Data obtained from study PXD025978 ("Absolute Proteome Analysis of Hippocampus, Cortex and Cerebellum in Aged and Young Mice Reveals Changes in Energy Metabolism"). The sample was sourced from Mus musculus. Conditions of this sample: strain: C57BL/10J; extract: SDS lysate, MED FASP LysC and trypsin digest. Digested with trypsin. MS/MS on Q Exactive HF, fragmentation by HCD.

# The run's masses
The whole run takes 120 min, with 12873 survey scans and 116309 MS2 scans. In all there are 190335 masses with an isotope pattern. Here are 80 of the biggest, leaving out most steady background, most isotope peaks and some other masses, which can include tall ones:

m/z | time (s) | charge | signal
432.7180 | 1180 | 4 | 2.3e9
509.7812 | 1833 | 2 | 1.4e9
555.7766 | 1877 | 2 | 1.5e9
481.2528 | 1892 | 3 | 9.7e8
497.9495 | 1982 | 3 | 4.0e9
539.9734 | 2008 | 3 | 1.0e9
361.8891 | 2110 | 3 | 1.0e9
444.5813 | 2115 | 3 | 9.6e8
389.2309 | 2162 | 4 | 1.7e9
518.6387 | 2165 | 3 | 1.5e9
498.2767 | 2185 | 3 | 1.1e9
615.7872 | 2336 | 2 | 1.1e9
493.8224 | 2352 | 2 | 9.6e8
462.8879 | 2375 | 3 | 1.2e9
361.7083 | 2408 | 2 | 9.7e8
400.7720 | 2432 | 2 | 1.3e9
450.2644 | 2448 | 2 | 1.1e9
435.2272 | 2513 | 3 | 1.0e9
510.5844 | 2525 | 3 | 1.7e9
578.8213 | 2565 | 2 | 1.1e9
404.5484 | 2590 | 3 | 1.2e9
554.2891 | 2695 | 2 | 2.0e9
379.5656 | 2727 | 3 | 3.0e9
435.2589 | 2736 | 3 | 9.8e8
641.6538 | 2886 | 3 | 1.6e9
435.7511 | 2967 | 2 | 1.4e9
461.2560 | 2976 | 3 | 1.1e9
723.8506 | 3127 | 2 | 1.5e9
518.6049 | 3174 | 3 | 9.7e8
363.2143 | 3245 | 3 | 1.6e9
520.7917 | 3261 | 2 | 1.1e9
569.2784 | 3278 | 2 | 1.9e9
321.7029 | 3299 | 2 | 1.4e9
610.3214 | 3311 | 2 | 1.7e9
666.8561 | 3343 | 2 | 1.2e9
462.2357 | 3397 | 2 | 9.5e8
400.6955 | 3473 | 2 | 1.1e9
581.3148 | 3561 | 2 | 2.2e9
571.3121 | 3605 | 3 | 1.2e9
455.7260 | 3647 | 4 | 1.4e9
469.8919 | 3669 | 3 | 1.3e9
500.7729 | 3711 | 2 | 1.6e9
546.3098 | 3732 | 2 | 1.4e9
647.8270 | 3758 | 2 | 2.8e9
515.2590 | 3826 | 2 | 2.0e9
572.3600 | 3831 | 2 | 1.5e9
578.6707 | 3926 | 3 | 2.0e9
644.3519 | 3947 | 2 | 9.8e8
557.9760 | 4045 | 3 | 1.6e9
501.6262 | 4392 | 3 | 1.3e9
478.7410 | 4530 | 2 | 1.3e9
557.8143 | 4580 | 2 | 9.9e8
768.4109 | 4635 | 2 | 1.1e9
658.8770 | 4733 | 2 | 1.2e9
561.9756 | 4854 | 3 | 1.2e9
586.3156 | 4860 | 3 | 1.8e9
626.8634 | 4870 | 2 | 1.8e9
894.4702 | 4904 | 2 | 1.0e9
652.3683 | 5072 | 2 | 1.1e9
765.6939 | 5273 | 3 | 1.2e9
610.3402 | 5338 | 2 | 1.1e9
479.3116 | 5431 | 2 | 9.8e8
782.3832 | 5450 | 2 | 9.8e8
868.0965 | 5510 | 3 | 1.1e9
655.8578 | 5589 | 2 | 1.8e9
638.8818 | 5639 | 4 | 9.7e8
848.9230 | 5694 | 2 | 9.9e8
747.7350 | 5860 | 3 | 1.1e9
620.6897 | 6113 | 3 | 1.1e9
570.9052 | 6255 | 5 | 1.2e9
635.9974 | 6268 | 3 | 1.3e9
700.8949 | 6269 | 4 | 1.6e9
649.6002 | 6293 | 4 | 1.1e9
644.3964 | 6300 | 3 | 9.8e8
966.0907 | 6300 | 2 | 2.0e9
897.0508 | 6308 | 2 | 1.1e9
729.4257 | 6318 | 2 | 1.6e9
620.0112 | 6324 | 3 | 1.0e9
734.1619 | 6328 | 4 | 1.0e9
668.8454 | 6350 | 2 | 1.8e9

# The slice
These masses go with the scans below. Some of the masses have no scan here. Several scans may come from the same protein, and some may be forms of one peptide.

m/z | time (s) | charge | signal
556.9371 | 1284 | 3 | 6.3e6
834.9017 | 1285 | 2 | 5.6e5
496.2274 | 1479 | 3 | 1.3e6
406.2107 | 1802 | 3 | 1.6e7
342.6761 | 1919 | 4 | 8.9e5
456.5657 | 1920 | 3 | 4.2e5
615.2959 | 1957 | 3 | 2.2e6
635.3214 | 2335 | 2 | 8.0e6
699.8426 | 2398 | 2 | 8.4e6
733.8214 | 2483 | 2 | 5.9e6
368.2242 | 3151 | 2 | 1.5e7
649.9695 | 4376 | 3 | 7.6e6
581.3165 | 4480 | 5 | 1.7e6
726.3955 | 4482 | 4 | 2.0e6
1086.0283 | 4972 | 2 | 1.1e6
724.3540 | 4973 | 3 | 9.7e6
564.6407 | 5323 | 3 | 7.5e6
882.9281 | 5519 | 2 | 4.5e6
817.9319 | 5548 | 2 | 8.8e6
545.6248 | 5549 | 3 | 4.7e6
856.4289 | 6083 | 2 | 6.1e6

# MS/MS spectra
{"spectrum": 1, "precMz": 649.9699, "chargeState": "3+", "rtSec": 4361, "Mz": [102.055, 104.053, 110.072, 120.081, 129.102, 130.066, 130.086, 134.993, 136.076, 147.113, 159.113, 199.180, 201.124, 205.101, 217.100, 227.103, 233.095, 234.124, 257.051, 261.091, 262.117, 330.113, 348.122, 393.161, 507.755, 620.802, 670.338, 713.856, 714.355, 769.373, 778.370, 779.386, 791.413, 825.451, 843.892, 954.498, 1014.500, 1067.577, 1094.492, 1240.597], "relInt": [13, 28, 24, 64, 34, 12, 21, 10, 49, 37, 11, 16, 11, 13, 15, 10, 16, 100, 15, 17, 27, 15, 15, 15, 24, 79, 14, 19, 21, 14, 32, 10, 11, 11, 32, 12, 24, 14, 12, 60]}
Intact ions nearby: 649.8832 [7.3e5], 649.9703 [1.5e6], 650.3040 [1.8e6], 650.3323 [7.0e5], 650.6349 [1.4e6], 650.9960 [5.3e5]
Proposed peptide: NFMESVPEPRPSEWDK, probability 99%
Protein: Protein 4.1 (Epb41, P48193)
Explained peaks: {"imm(E)": 102.055, "imm(M)": 104.053, "imm(F)": 120.081, "y_1-H2O": 129.102, "y_1-NH3": 130.086, "y_1": 147.113, "internal PE": 227.103, "internal ME-CO": 233.095, "a_2": 234.124, "internal ME": 261.091, "b_2": 262.117, "internal MES-H2O": 330.113, "internal MES": 348.122, "b_3": 393.161, "y_8(2+)": 507.755, "y_10(2+)": 620.802, "y_11(2+)": 670.338, "y_12(2+)": 713.856, "y_12(2+)+i": 714.355, "y_13-H2O(2+)": 769.373, "y_13(2+)": 778.370, "b_14(2+)": 843.892, "y_8": 1014.500, "y_10": 1240.597}

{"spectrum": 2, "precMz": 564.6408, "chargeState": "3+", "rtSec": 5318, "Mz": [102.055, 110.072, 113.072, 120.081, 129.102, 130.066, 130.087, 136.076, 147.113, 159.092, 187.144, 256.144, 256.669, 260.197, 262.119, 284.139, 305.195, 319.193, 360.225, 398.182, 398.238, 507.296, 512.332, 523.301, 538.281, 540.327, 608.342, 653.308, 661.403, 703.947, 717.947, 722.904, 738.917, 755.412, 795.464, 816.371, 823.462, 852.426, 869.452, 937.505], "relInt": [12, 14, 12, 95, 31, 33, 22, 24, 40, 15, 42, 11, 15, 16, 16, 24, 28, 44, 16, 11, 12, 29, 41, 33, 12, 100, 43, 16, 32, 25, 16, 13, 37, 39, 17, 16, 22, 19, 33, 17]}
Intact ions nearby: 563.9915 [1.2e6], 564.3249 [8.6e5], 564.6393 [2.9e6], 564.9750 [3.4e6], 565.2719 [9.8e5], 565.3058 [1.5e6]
Proposed peptide: QVRGVPWNFTFNVK, probability 99%
Protein: Protein 4.1 (Epb41, P48193)
Explained peaks: {"imm(F)": 120.081, "y_1-H2O": 129.102, "y_1-NH3": 130.087, "y_1": 147.113, "imm(W)": 159.092, "internal PW-CO": 256.144, "internal NF": 262.119, "internal PW": 284.139, "b_6(2+)": 319.193, "y_3": 360.225, "internal PWN": 398.182, "y_4": 507.296, "a_5": 512.332, "b_5-NH3": 523.301, "b_5": 540.327, "y_5": 608.342, "y_6": 755.412, "a_7": 795.464, "b_7": 823.462, "y_7-NH3": 852.426, "y_7": 869.452, "b_8": 937.505}

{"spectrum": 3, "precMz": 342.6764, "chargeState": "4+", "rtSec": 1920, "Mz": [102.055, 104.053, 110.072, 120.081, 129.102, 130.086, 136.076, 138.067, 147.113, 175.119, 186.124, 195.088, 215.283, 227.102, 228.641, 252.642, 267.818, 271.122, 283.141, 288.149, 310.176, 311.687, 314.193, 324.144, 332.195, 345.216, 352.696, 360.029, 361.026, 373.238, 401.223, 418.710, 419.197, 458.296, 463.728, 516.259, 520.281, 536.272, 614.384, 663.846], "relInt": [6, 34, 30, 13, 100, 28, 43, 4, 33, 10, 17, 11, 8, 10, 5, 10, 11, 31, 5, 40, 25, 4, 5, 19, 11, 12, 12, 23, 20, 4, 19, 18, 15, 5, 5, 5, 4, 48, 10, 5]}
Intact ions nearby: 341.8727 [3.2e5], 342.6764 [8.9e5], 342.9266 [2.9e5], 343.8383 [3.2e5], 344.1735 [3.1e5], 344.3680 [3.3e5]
Proposed peptide: MRMIDGKPEYK, probability 99%
Protein: Mitochondrial 2-oxoglutarate/malate carrier protein (Slc25a11, Q9CR62)
Explained peaks: {"imm(E)": 102.055, "imm(M)": 104.053, "y_1-H2O": 129.102, "y_1-NH3": 130.086, "imm(Y)": 136.076, "y_1": 147.113, "internal GK": 186.124, "internal PE": 227.102, "b_2-NH3": 271.122, "b_2": 288.149, "y_2": 310.176, "y_7(2+)": 418.710, "internal RMID": 516.259, "y_4": 536.272}

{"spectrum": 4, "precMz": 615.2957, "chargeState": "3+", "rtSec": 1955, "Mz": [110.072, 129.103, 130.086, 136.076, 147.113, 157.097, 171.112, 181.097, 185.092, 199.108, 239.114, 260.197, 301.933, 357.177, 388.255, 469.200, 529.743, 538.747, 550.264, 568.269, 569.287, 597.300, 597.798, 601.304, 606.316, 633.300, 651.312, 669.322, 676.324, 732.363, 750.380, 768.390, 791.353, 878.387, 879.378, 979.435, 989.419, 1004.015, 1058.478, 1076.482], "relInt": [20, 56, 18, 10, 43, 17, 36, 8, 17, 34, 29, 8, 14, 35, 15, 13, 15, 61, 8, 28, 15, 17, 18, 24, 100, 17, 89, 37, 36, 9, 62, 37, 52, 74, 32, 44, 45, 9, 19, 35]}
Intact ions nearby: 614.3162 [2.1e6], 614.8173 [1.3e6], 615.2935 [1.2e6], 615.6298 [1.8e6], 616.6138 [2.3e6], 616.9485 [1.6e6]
Proposed peptide: THTEVTVPTSN(+0.98)GDQTQK, probability 99%
Protein: Protein 4.1 (Epb41, P48193)
Explained peaks: {"imm(H)": 110.072, "y_1-H2O": 129.103, "y_1-NH3": 130.086, "y_1": 147.113, "internal PT-CO": 171.112, "internal PT-H2O": 181.097, "internal PT": 199.108, "b_2": 239.114, "b_4": 469.200, "y_10-H2O(2+)": 529.743, "y_10(2+)": 538.747, "b_5-H2O": 550.264, "b_5": 568.269, "y_5-H2O": 601.304, "b_6-H2O": 651.312, "b_6": 669.322, "y_6": 676.324, "b_7-H2O": 750.380, "b_7": 768.390, "y_7": 791.353, "y_8": 878.387, "y_9": 979.435, "y_10-H2O": 1058.478, "y_10": 1076.482}

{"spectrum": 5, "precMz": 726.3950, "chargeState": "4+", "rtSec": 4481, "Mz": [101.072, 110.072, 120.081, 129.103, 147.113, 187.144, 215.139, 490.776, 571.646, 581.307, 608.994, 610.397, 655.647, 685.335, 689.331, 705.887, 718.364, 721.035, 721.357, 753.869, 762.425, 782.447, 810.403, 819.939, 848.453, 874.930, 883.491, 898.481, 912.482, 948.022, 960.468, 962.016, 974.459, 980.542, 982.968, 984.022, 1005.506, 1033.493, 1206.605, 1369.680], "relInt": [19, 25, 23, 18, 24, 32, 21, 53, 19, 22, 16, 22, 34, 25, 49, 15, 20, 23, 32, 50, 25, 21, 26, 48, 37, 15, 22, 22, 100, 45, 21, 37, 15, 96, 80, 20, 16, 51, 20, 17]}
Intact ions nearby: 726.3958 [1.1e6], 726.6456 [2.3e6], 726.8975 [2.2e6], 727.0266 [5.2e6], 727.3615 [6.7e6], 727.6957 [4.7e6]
Proposed peptide: RLSTHSPFRTLNIN(+0.98)GQVPTGDGPPLVK, probability 90%
Protein: Protein 4.1 (Epb41, P48193)
Explained peaks: {"imm(Q)": 101.072, "imm(H)": 110.072, "imm(F)": 120.081, "y_1-H2O": 129.103, "y_1": 147.113, "internal TL-CO": 187.144, "internal TL": 215.139, "y_10(2+)": 490.776, "y_6": 610.397, "b_12(2+)": 705.887, "b_13(2+)": 762.425, "y_8": 782.447, "b_14(2+)": 819.939, "b_15(2+)": 848.453, "y_9": 883.491, "b_16(2+)": 912.482, "b_17(2+)": 962.016, "y_10": 980.542}

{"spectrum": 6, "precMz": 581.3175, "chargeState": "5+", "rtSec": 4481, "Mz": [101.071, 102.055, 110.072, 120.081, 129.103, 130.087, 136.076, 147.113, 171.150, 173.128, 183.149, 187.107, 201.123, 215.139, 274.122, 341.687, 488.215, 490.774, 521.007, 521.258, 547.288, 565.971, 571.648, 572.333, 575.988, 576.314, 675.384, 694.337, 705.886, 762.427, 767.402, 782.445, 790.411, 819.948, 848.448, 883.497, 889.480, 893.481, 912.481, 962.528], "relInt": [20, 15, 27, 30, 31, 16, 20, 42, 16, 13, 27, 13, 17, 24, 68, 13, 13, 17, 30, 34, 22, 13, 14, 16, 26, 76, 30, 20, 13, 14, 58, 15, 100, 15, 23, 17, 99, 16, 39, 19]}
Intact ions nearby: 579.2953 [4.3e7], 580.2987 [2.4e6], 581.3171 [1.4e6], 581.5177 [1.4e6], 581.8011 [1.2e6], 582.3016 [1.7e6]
Same neutral mass as scan 5, in a different charge state and at about the same time. Shared peaks include that scan's b_13(2+), b_14(2+), b_15(2+), b_16(2+), y_1, y_8, y_9 and y_10(2+).
Proposed peptide: RLSTHSPFRTLNIN(+0.98)GQVPTGDGPPLVK, probability 90%
Protein: Protein 4.1 (Epb41, P48193)
Explained peaks: {"imm(Q)": 101.071, "imm(H)": 110.072, "imm(F)": 120.081, "y_1-H2O": 129.103, "y_1-NH3": 130.087, "y_1": 147.113, "b_6(2+)": 341.687, "y_10(2+)": 490.774, "b_15(3+)": 565.971, "b_12(2+)": 705.886, "b_13(2+)": 762.427, "y_8": 782.445, "b_14(2+)": 819.948, "b_15(2+)": 848.448, "y_9": 883.497, "b_16(2+)": 912.481, "y_10-H2O": 962.528}

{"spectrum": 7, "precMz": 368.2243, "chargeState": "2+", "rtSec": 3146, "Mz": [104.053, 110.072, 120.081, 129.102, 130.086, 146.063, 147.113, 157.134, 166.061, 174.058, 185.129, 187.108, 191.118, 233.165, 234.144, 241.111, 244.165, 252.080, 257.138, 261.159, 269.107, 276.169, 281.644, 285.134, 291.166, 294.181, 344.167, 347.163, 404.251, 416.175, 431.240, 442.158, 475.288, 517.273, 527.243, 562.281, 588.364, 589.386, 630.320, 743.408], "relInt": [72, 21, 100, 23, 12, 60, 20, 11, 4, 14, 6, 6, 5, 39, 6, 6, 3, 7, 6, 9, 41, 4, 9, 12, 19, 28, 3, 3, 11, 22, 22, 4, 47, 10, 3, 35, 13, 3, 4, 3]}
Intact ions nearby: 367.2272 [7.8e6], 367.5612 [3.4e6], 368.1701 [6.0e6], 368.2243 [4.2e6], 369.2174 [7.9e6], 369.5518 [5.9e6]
Proposed peptide: FLALGSK, probability 98%
Protein: Protein 4.1 (Epb41, P48193) (or a close relative)
Explained peaks: {"imm(F)": 120.081, "y_1-H2O": 129.102, "y_1-NH3": 130.086, "y_1": 147.113, "a_2": 233.165, "y_2": 234.144, "b_2": 261.159, "y_3": 291.166, "y_4": 404.251, "y_5": 475.288, "y_6": 588.364}

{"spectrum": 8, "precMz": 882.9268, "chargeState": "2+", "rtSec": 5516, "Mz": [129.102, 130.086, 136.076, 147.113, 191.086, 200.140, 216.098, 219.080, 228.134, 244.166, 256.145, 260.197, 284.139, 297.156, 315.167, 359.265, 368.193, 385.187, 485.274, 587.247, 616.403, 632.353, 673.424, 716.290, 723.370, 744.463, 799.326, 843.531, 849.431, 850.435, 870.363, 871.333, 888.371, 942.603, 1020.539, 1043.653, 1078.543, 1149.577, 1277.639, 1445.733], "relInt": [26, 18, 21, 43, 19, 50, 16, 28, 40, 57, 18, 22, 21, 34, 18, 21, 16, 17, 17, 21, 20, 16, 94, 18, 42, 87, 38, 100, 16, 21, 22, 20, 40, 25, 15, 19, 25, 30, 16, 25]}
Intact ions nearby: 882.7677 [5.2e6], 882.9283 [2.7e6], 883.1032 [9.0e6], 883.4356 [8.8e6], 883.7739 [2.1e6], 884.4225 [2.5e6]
Proposed peptide: SMTPAQADLEFLENAK, probability 90%
Protein: Protein 4.1 (Epb41, P48193)
Explained peaks: {"y_1-H2O": 129.102, "y_1-NH3": 130.086, "y_1": 147.113, "a_2": 191.086, "y_2-H2O": 200.140, "b_2": 219.080, "internal PAQ": 297.156, "y_3-NH3": 315.167, "internal PAQA": 368.193, "y_13(2+)": 723.370, "y_7": 850.435, "y_9": 1078.543, "y_10": 1149.577, "y_11": 1277.639, "y_13": 1445.733}

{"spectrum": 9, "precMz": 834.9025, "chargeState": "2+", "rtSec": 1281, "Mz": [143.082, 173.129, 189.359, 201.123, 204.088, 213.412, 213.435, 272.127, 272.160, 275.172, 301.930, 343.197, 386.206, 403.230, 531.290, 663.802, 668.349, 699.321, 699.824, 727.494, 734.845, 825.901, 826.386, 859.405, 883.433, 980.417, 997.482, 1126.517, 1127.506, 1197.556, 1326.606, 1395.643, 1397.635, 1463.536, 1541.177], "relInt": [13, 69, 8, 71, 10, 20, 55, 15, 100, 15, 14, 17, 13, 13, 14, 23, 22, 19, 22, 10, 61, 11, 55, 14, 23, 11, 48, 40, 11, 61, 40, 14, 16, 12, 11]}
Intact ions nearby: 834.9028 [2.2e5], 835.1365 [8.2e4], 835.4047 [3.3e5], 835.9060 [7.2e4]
Proposed peptide: SLAAEAENSQHQQQK, probability 99%
Protein: Protein 4.1 (Epb41, P48193)
Explained peaks: {"internal AA": 143.082, "a_2": 173.129, "b_2": 201.123, "b_3": 272.160, "y_2": 275.172, "b_4": 343.197, "y_3-NH3": 386.206, "y_3": 403.230, "y_4": 531.290, "y_11(2+)": 663.802, "y_5": 668.349, "y_12(2+)": 699.321, "y_12(2+)+i": 699.824, "y_13(2+)": 734.845, "p-H2O(2+)": 825.901, "p-NH3(2+)": 826.386, "y_7": 883.433, "y_8": 997.482, "y_9": 1126.517, "y_10": 1197.556, "y_11": 1326.606, "y_12": 1397.635}

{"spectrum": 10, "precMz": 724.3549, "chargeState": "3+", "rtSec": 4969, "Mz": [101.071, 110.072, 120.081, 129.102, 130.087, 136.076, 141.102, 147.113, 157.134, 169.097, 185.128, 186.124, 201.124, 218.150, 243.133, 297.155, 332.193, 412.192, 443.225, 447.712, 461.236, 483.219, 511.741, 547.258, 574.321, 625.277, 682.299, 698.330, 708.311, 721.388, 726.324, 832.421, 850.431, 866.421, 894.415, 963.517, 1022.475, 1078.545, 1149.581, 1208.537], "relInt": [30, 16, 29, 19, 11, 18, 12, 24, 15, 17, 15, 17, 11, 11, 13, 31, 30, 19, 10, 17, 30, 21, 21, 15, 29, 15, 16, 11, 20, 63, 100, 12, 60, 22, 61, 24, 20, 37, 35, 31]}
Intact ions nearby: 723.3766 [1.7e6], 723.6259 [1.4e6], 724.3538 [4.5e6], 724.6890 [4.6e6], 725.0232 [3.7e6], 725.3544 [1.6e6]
Compared with scan 8, the neutral mass is about 406.20 Da heavier. Shared peaks include that scan's y_1, y_7, y_9 and y_10. Moved by the same mass: scan 8's b_2 to 625.277 (b_5 here).
Proposed peptide: SYRSMTPAQADLEFLENAK, probability 99%
Protein: Protein 4.1 (Epb41, P48193)
Explained peaks: {"imm(Q)": 101.071, "imm(F)": 120.081, "y_1-H2O": 129.102, "y_1-NH3": 130.087, "imm(Y)": 136.076, "internal PA-CO": 141.102, "y_1": 147.113, "internal PA": 169.097, "y_2-NH3": 201.124, "y_2": 218.150, "internal LE": 243.133, "internal PAQ": 297.155, "y_3": 332.193, "b_7(2+)": 412.192, "y_4-H2O": 443.225, "b_8(2+)": 447.712, "y_4": 461.236, "internal PAQAD": 483.219, "b_9(2+)": 511.741, "b_10(2+)": 547.258, "y_5": 574.321, "b_5": 625.277, "a_6": 698.330, "b_6-H2O": 708.311, "y_6": 721.388, "b_6": 726.324, "y_7-H2O": 832.421, "y_7": 850.431, "a_8": 866.421, "b_8": 894.415, "y_8": 963.517, "b_9": 1022.475, "y_9": 1078.545, "y_10": 1149.581, "b_11": 1208.537}

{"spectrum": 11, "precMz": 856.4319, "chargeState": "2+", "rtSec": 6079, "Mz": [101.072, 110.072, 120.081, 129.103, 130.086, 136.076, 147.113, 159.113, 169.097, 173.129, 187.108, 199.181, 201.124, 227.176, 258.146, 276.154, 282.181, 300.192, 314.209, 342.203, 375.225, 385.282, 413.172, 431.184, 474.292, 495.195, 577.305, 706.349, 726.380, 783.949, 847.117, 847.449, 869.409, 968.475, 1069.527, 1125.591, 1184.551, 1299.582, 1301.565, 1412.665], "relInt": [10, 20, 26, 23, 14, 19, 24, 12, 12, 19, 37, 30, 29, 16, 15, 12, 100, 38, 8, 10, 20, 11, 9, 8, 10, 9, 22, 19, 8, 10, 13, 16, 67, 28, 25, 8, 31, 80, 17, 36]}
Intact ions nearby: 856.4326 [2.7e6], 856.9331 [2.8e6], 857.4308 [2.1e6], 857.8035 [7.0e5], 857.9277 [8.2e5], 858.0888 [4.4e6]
Proposed peptide: VSLLDDTVYECVVEK, probability 99%
Protein: Protein 4.1 (Epb41, P48193)
Explained peaks: {"y_1-H2O": 129.103, "y_1-NH3": 130.086, "imm(Y)": 136.076, "y_1": 147.113, "a_2": 159.113, "b_2-H2O": 169.097, "internal SL-CO": 173.129, "b_2": 187.108, "internal LL-CO": 199.181, "internal SL": 201.124, "internal LL": 227.176, "y_2-H2O": 258.146, "y_2": 276.154, "b_3-H2O": 282.181, "b_3": 300.192, "internal SLL": 314.209, "internal LLD": 342.203, "y_3": 375.225, "y_4": 474.292, "internal VYEC": 495.195, "y_5": 577.305, "y_6": 706.349, "y_7": 869.409, "y_8": 968.475, "y_9": 1069.527, "y_10": 1184.551, "y_11": 1299.582, "y_12": 1412.665}

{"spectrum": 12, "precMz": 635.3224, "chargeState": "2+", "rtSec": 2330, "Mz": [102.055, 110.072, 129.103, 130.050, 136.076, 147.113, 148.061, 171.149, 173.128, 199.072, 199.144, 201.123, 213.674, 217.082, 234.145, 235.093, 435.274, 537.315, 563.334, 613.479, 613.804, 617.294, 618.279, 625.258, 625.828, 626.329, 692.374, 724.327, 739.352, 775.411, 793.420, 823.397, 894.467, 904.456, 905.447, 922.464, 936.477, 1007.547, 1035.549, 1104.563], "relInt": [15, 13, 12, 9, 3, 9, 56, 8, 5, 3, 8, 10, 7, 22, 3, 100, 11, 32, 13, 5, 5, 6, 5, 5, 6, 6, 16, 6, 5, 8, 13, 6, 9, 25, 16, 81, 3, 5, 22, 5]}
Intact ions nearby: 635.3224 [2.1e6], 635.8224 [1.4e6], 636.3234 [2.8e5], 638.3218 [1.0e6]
Proposed peptide: VVVHQETEISE, probability 99%
Protein: Protein 4.1 (Epb41, P48193)
Explained peaks: {"imm(E)": 102.055, "imm(H)": 110.072, "y_1-H2O": 130.050, "y_1": 148.061, "a_2": 171.149, "internal IS-CO": 173.128, "b_2": 199.144, "internal IS": 201.123, "y_2-H2O": 217.082, "y_2": 235.093, "b_4": 435.274, "b_5": 563.334, "b_6": 692.374, "b_7-H2O": 775.411, "b_7": 793.420, "a_8": 894.467, "b_8-H2O": 904.456, "b_8": 922.464, "a_9": 1007.547, "b_9": 1035.549, "b_10-H2O": 1104.563}

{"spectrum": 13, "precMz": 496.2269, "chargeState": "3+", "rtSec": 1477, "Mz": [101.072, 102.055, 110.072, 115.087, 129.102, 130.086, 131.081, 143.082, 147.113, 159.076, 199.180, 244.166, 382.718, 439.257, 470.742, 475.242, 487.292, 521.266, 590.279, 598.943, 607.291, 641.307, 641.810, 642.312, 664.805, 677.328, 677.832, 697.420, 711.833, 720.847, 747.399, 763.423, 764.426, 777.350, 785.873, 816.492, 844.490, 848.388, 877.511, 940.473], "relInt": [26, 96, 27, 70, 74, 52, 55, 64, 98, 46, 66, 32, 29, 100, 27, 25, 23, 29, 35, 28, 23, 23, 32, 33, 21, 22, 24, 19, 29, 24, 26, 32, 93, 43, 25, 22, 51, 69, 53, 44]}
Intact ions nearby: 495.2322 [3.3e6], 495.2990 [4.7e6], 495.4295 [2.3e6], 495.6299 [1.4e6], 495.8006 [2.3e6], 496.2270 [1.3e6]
Proposed peptide: ASN(+0.98)GDTPTHEDLTK, probability 85% or other, probability 15%
Protein: Protein 4.1 (Epb41, P48193)
Explained peaks: {"imm(E)": 102.055, "imm(H)": 110.072, "y_1-H2O": 129.102, "y_1-NH3": 130.086, "a_2": 131.081, "y_1": 147.113, "b_2": 159.076, "y_8(2+)": 470.742, "y_9(2+)": 521.266, "y_11(2+)": 607.291, "y_12(2+)": 664.805, "y_8": 940.473}

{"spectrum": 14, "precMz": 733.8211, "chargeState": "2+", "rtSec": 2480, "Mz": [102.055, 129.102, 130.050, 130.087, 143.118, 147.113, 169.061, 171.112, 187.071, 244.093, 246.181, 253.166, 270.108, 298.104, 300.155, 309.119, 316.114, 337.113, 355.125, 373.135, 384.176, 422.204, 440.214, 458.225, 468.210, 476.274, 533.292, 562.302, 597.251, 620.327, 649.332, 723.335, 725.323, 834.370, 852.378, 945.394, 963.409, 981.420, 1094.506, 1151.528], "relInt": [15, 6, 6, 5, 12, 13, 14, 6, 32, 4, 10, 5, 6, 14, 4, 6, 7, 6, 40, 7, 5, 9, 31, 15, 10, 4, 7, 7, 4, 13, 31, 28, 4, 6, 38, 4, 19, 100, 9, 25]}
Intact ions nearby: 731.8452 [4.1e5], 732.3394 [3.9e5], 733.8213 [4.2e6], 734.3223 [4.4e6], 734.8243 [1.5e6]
Proposed peptide: EGEGIEECSGTEVK, probability 99%
Protein: Protein 4.1 (Epb41, P48193)
Explained peaks: {"a_1": 102.055, "y_1-H2O": 129.102, "y_1-NH3": 130.087, "internal GI-CO": 143.118, "y_1": 147.113, "b_2-H2O": 169.061, "internal GI": 171.112, "b_2": 187.071, "internal GEG": 244.093, "y_2": 246.181, "b_3-H2O": 298.104, "internal EGI": 300.155, "b_3": 316.114, "b_4-H2O": 355.125, "b_4": 373.135, "b_5-H2O": 468.210, "y_4": 476.274, "y_5": 533.292, "b_6-H2O": 597.251, "y_6": 620.327, "y_7": 723.335, "y_8-H2O": 834.370, "y_8": 852.378, "y_9-H2O": 963.409, "y_9": 981.420, "y_10": 1094.506, "y_11": 1151.528}

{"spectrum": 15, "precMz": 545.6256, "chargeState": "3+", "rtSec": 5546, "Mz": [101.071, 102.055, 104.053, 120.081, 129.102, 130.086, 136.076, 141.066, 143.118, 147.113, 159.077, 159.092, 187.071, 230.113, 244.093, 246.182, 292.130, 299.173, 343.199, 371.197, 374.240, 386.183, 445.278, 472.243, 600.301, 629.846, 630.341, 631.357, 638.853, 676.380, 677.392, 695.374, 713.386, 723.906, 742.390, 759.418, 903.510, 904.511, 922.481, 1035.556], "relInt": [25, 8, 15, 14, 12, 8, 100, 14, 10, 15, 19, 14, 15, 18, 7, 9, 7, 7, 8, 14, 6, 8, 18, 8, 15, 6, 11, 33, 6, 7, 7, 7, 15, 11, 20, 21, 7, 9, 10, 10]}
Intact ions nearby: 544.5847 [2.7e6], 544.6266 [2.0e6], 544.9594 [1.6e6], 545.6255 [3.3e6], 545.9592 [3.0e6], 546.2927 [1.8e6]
Proposed peptide: TQLEQLYQWAQVK, probability 99%
Protein: Glutamate--cysteine ligase regulatory subunit (Gclm, O09172)
Explained peaks: {"imm(Q)": 101.071, "imm(E)": 102.055, "y_1-H2O": 129.102, "y_1-NH3": 130.086, "imm(Y)": 136.076, "y_1": 147.113, "imm(W)": 159.092, "b_2": 230.113, "y_2": 246.182, "internal YQ": 292.130, "internal AQV": 299.173, "b_3": 343.199, "internal QLE": 371.197, "y_3": 374.240, "internal QWA": 386.183, "y_4": 445.278, "b_4": 472.243, "b_5": 600.301, "y_5": 631.357, "b_6-H2O": 695.374, "b_6": 713.386, "y_6-NH3": 742.390, "y_6": 759.418, "y_7": 922.481, "y_8": 1035.556}

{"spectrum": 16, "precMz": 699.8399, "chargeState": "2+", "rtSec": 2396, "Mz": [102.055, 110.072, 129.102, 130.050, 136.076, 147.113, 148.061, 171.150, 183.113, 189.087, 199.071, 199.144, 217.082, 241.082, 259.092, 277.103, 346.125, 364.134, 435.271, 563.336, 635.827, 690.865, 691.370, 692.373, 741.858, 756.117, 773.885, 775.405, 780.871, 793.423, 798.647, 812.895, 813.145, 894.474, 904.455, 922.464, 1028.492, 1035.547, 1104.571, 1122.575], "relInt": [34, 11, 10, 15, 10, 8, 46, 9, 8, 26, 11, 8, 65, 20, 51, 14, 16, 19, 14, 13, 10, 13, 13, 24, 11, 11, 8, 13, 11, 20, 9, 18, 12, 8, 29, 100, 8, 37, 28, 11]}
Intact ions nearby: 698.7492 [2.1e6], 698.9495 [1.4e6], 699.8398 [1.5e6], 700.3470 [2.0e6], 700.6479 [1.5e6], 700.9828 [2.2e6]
Compared with scan 12, this peptide measures about 129.03 Da heavier. Shared peaks include scan 12's b_2, b_4, b_5, b_6, b_7, b_8, b_9 and y_1. Moved by the same mass: scan 12's y_2 to 364.134 (y_3 here).
Proposed peptide: VVVHQETEISEE, probability 99%
Protein: Protein 4.1 (Epb41, P48193)
Explained peaks: {"imm(E)": 102.055, "imm(H)": 110.072, "y_1-H2O": 130.050, "y_1": 148.061, "a_2": 171.150, "internal SE-CO": 189.087, "internal SE-H2O": 199.071, "b_2": 199.144, "internal SE": 217.082, "y_2-H2O": 259.092, "y_2": 277.103, "y_3-H2O": 346.125, "y_3": 364.134, "b_4": 435.271, "b_5": 563.336, "b_6": 692.373, "b_7-H2O": 775.405, "b_7": 793.423, "a_8": 894.474, "b_8-H2O": 904.455, "b_8": 922.464, "b_9": 1035.547, "b_10-H2O": 1104.571, "b_10": 1122.575}

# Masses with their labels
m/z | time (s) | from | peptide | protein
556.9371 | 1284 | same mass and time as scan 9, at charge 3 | SLAAEAENSQHQQQK | Epb41
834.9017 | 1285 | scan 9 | SLAAEAENSQHQQQK | Epb41
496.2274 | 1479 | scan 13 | ASN(+0.98)GDTPTHEDLTK | Epb41
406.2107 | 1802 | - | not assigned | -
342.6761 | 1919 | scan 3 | MRMIDGKPEYK | Slc25a11
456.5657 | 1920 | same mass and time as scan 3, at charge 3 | MRMIDGKPEYK | Slc25a11
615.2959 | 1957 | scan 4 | THTEVTVPTSN(+0.98)GDQTQK | Epb41
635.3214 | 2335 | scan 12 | VVVHQETEISE | Epb41
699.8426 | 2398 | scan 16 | VVVHQETEISEE | Epb41
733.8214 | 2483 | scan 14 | EGEGIEECSGTEVK | Epb41
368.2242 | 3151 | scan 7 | FLALGSK | Epb41 (or a close relative)
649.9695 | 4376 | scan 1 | NFMESVPEPRPSEWDK | Epb41
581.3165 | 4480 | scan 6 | RLSTHSPFRTLNIN(+0.98)GQVPTGDGPPLVK | Epb41
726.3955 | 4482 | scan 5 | RLSTHSPFRTLNIN(+0.98)GQVPTGDGPPLVK | Epb41
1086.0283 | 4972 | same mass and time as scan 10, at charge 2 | SYRSMTPAQADLEFLENAK | Epb41
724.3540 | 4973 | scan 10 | SYRSMTPAQADLEFLENAK | Epb41
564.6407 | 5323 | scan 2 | QVRGVPWNFTFNVK | Epb41
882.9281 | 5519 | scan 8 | SMTPAQADLEFLENAK | Epb41
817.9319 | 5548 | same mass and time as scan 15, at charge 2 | TQLEQLYQWAQVK | Gclm
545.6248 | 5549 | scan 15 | TQLEQLYQWAQVK | Gclm
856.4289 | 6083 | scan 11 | VSLLDDTVYECVVEK | Epb41

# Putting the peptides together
- Scans 1, 2, 4, 5, 6, 7, 8, 9, 10, 11, 12, 13, 14 and 16: 13 peptides of Protein 4.1 (Epb41, P48193). These scans cover residues 6-20, 57-70, 174-187, 215-229, 275-288, 374-392, 501-507, 613-629, 685-727 and 847-858 of its 858 residues. 1 of the peptides could also come from a close relative.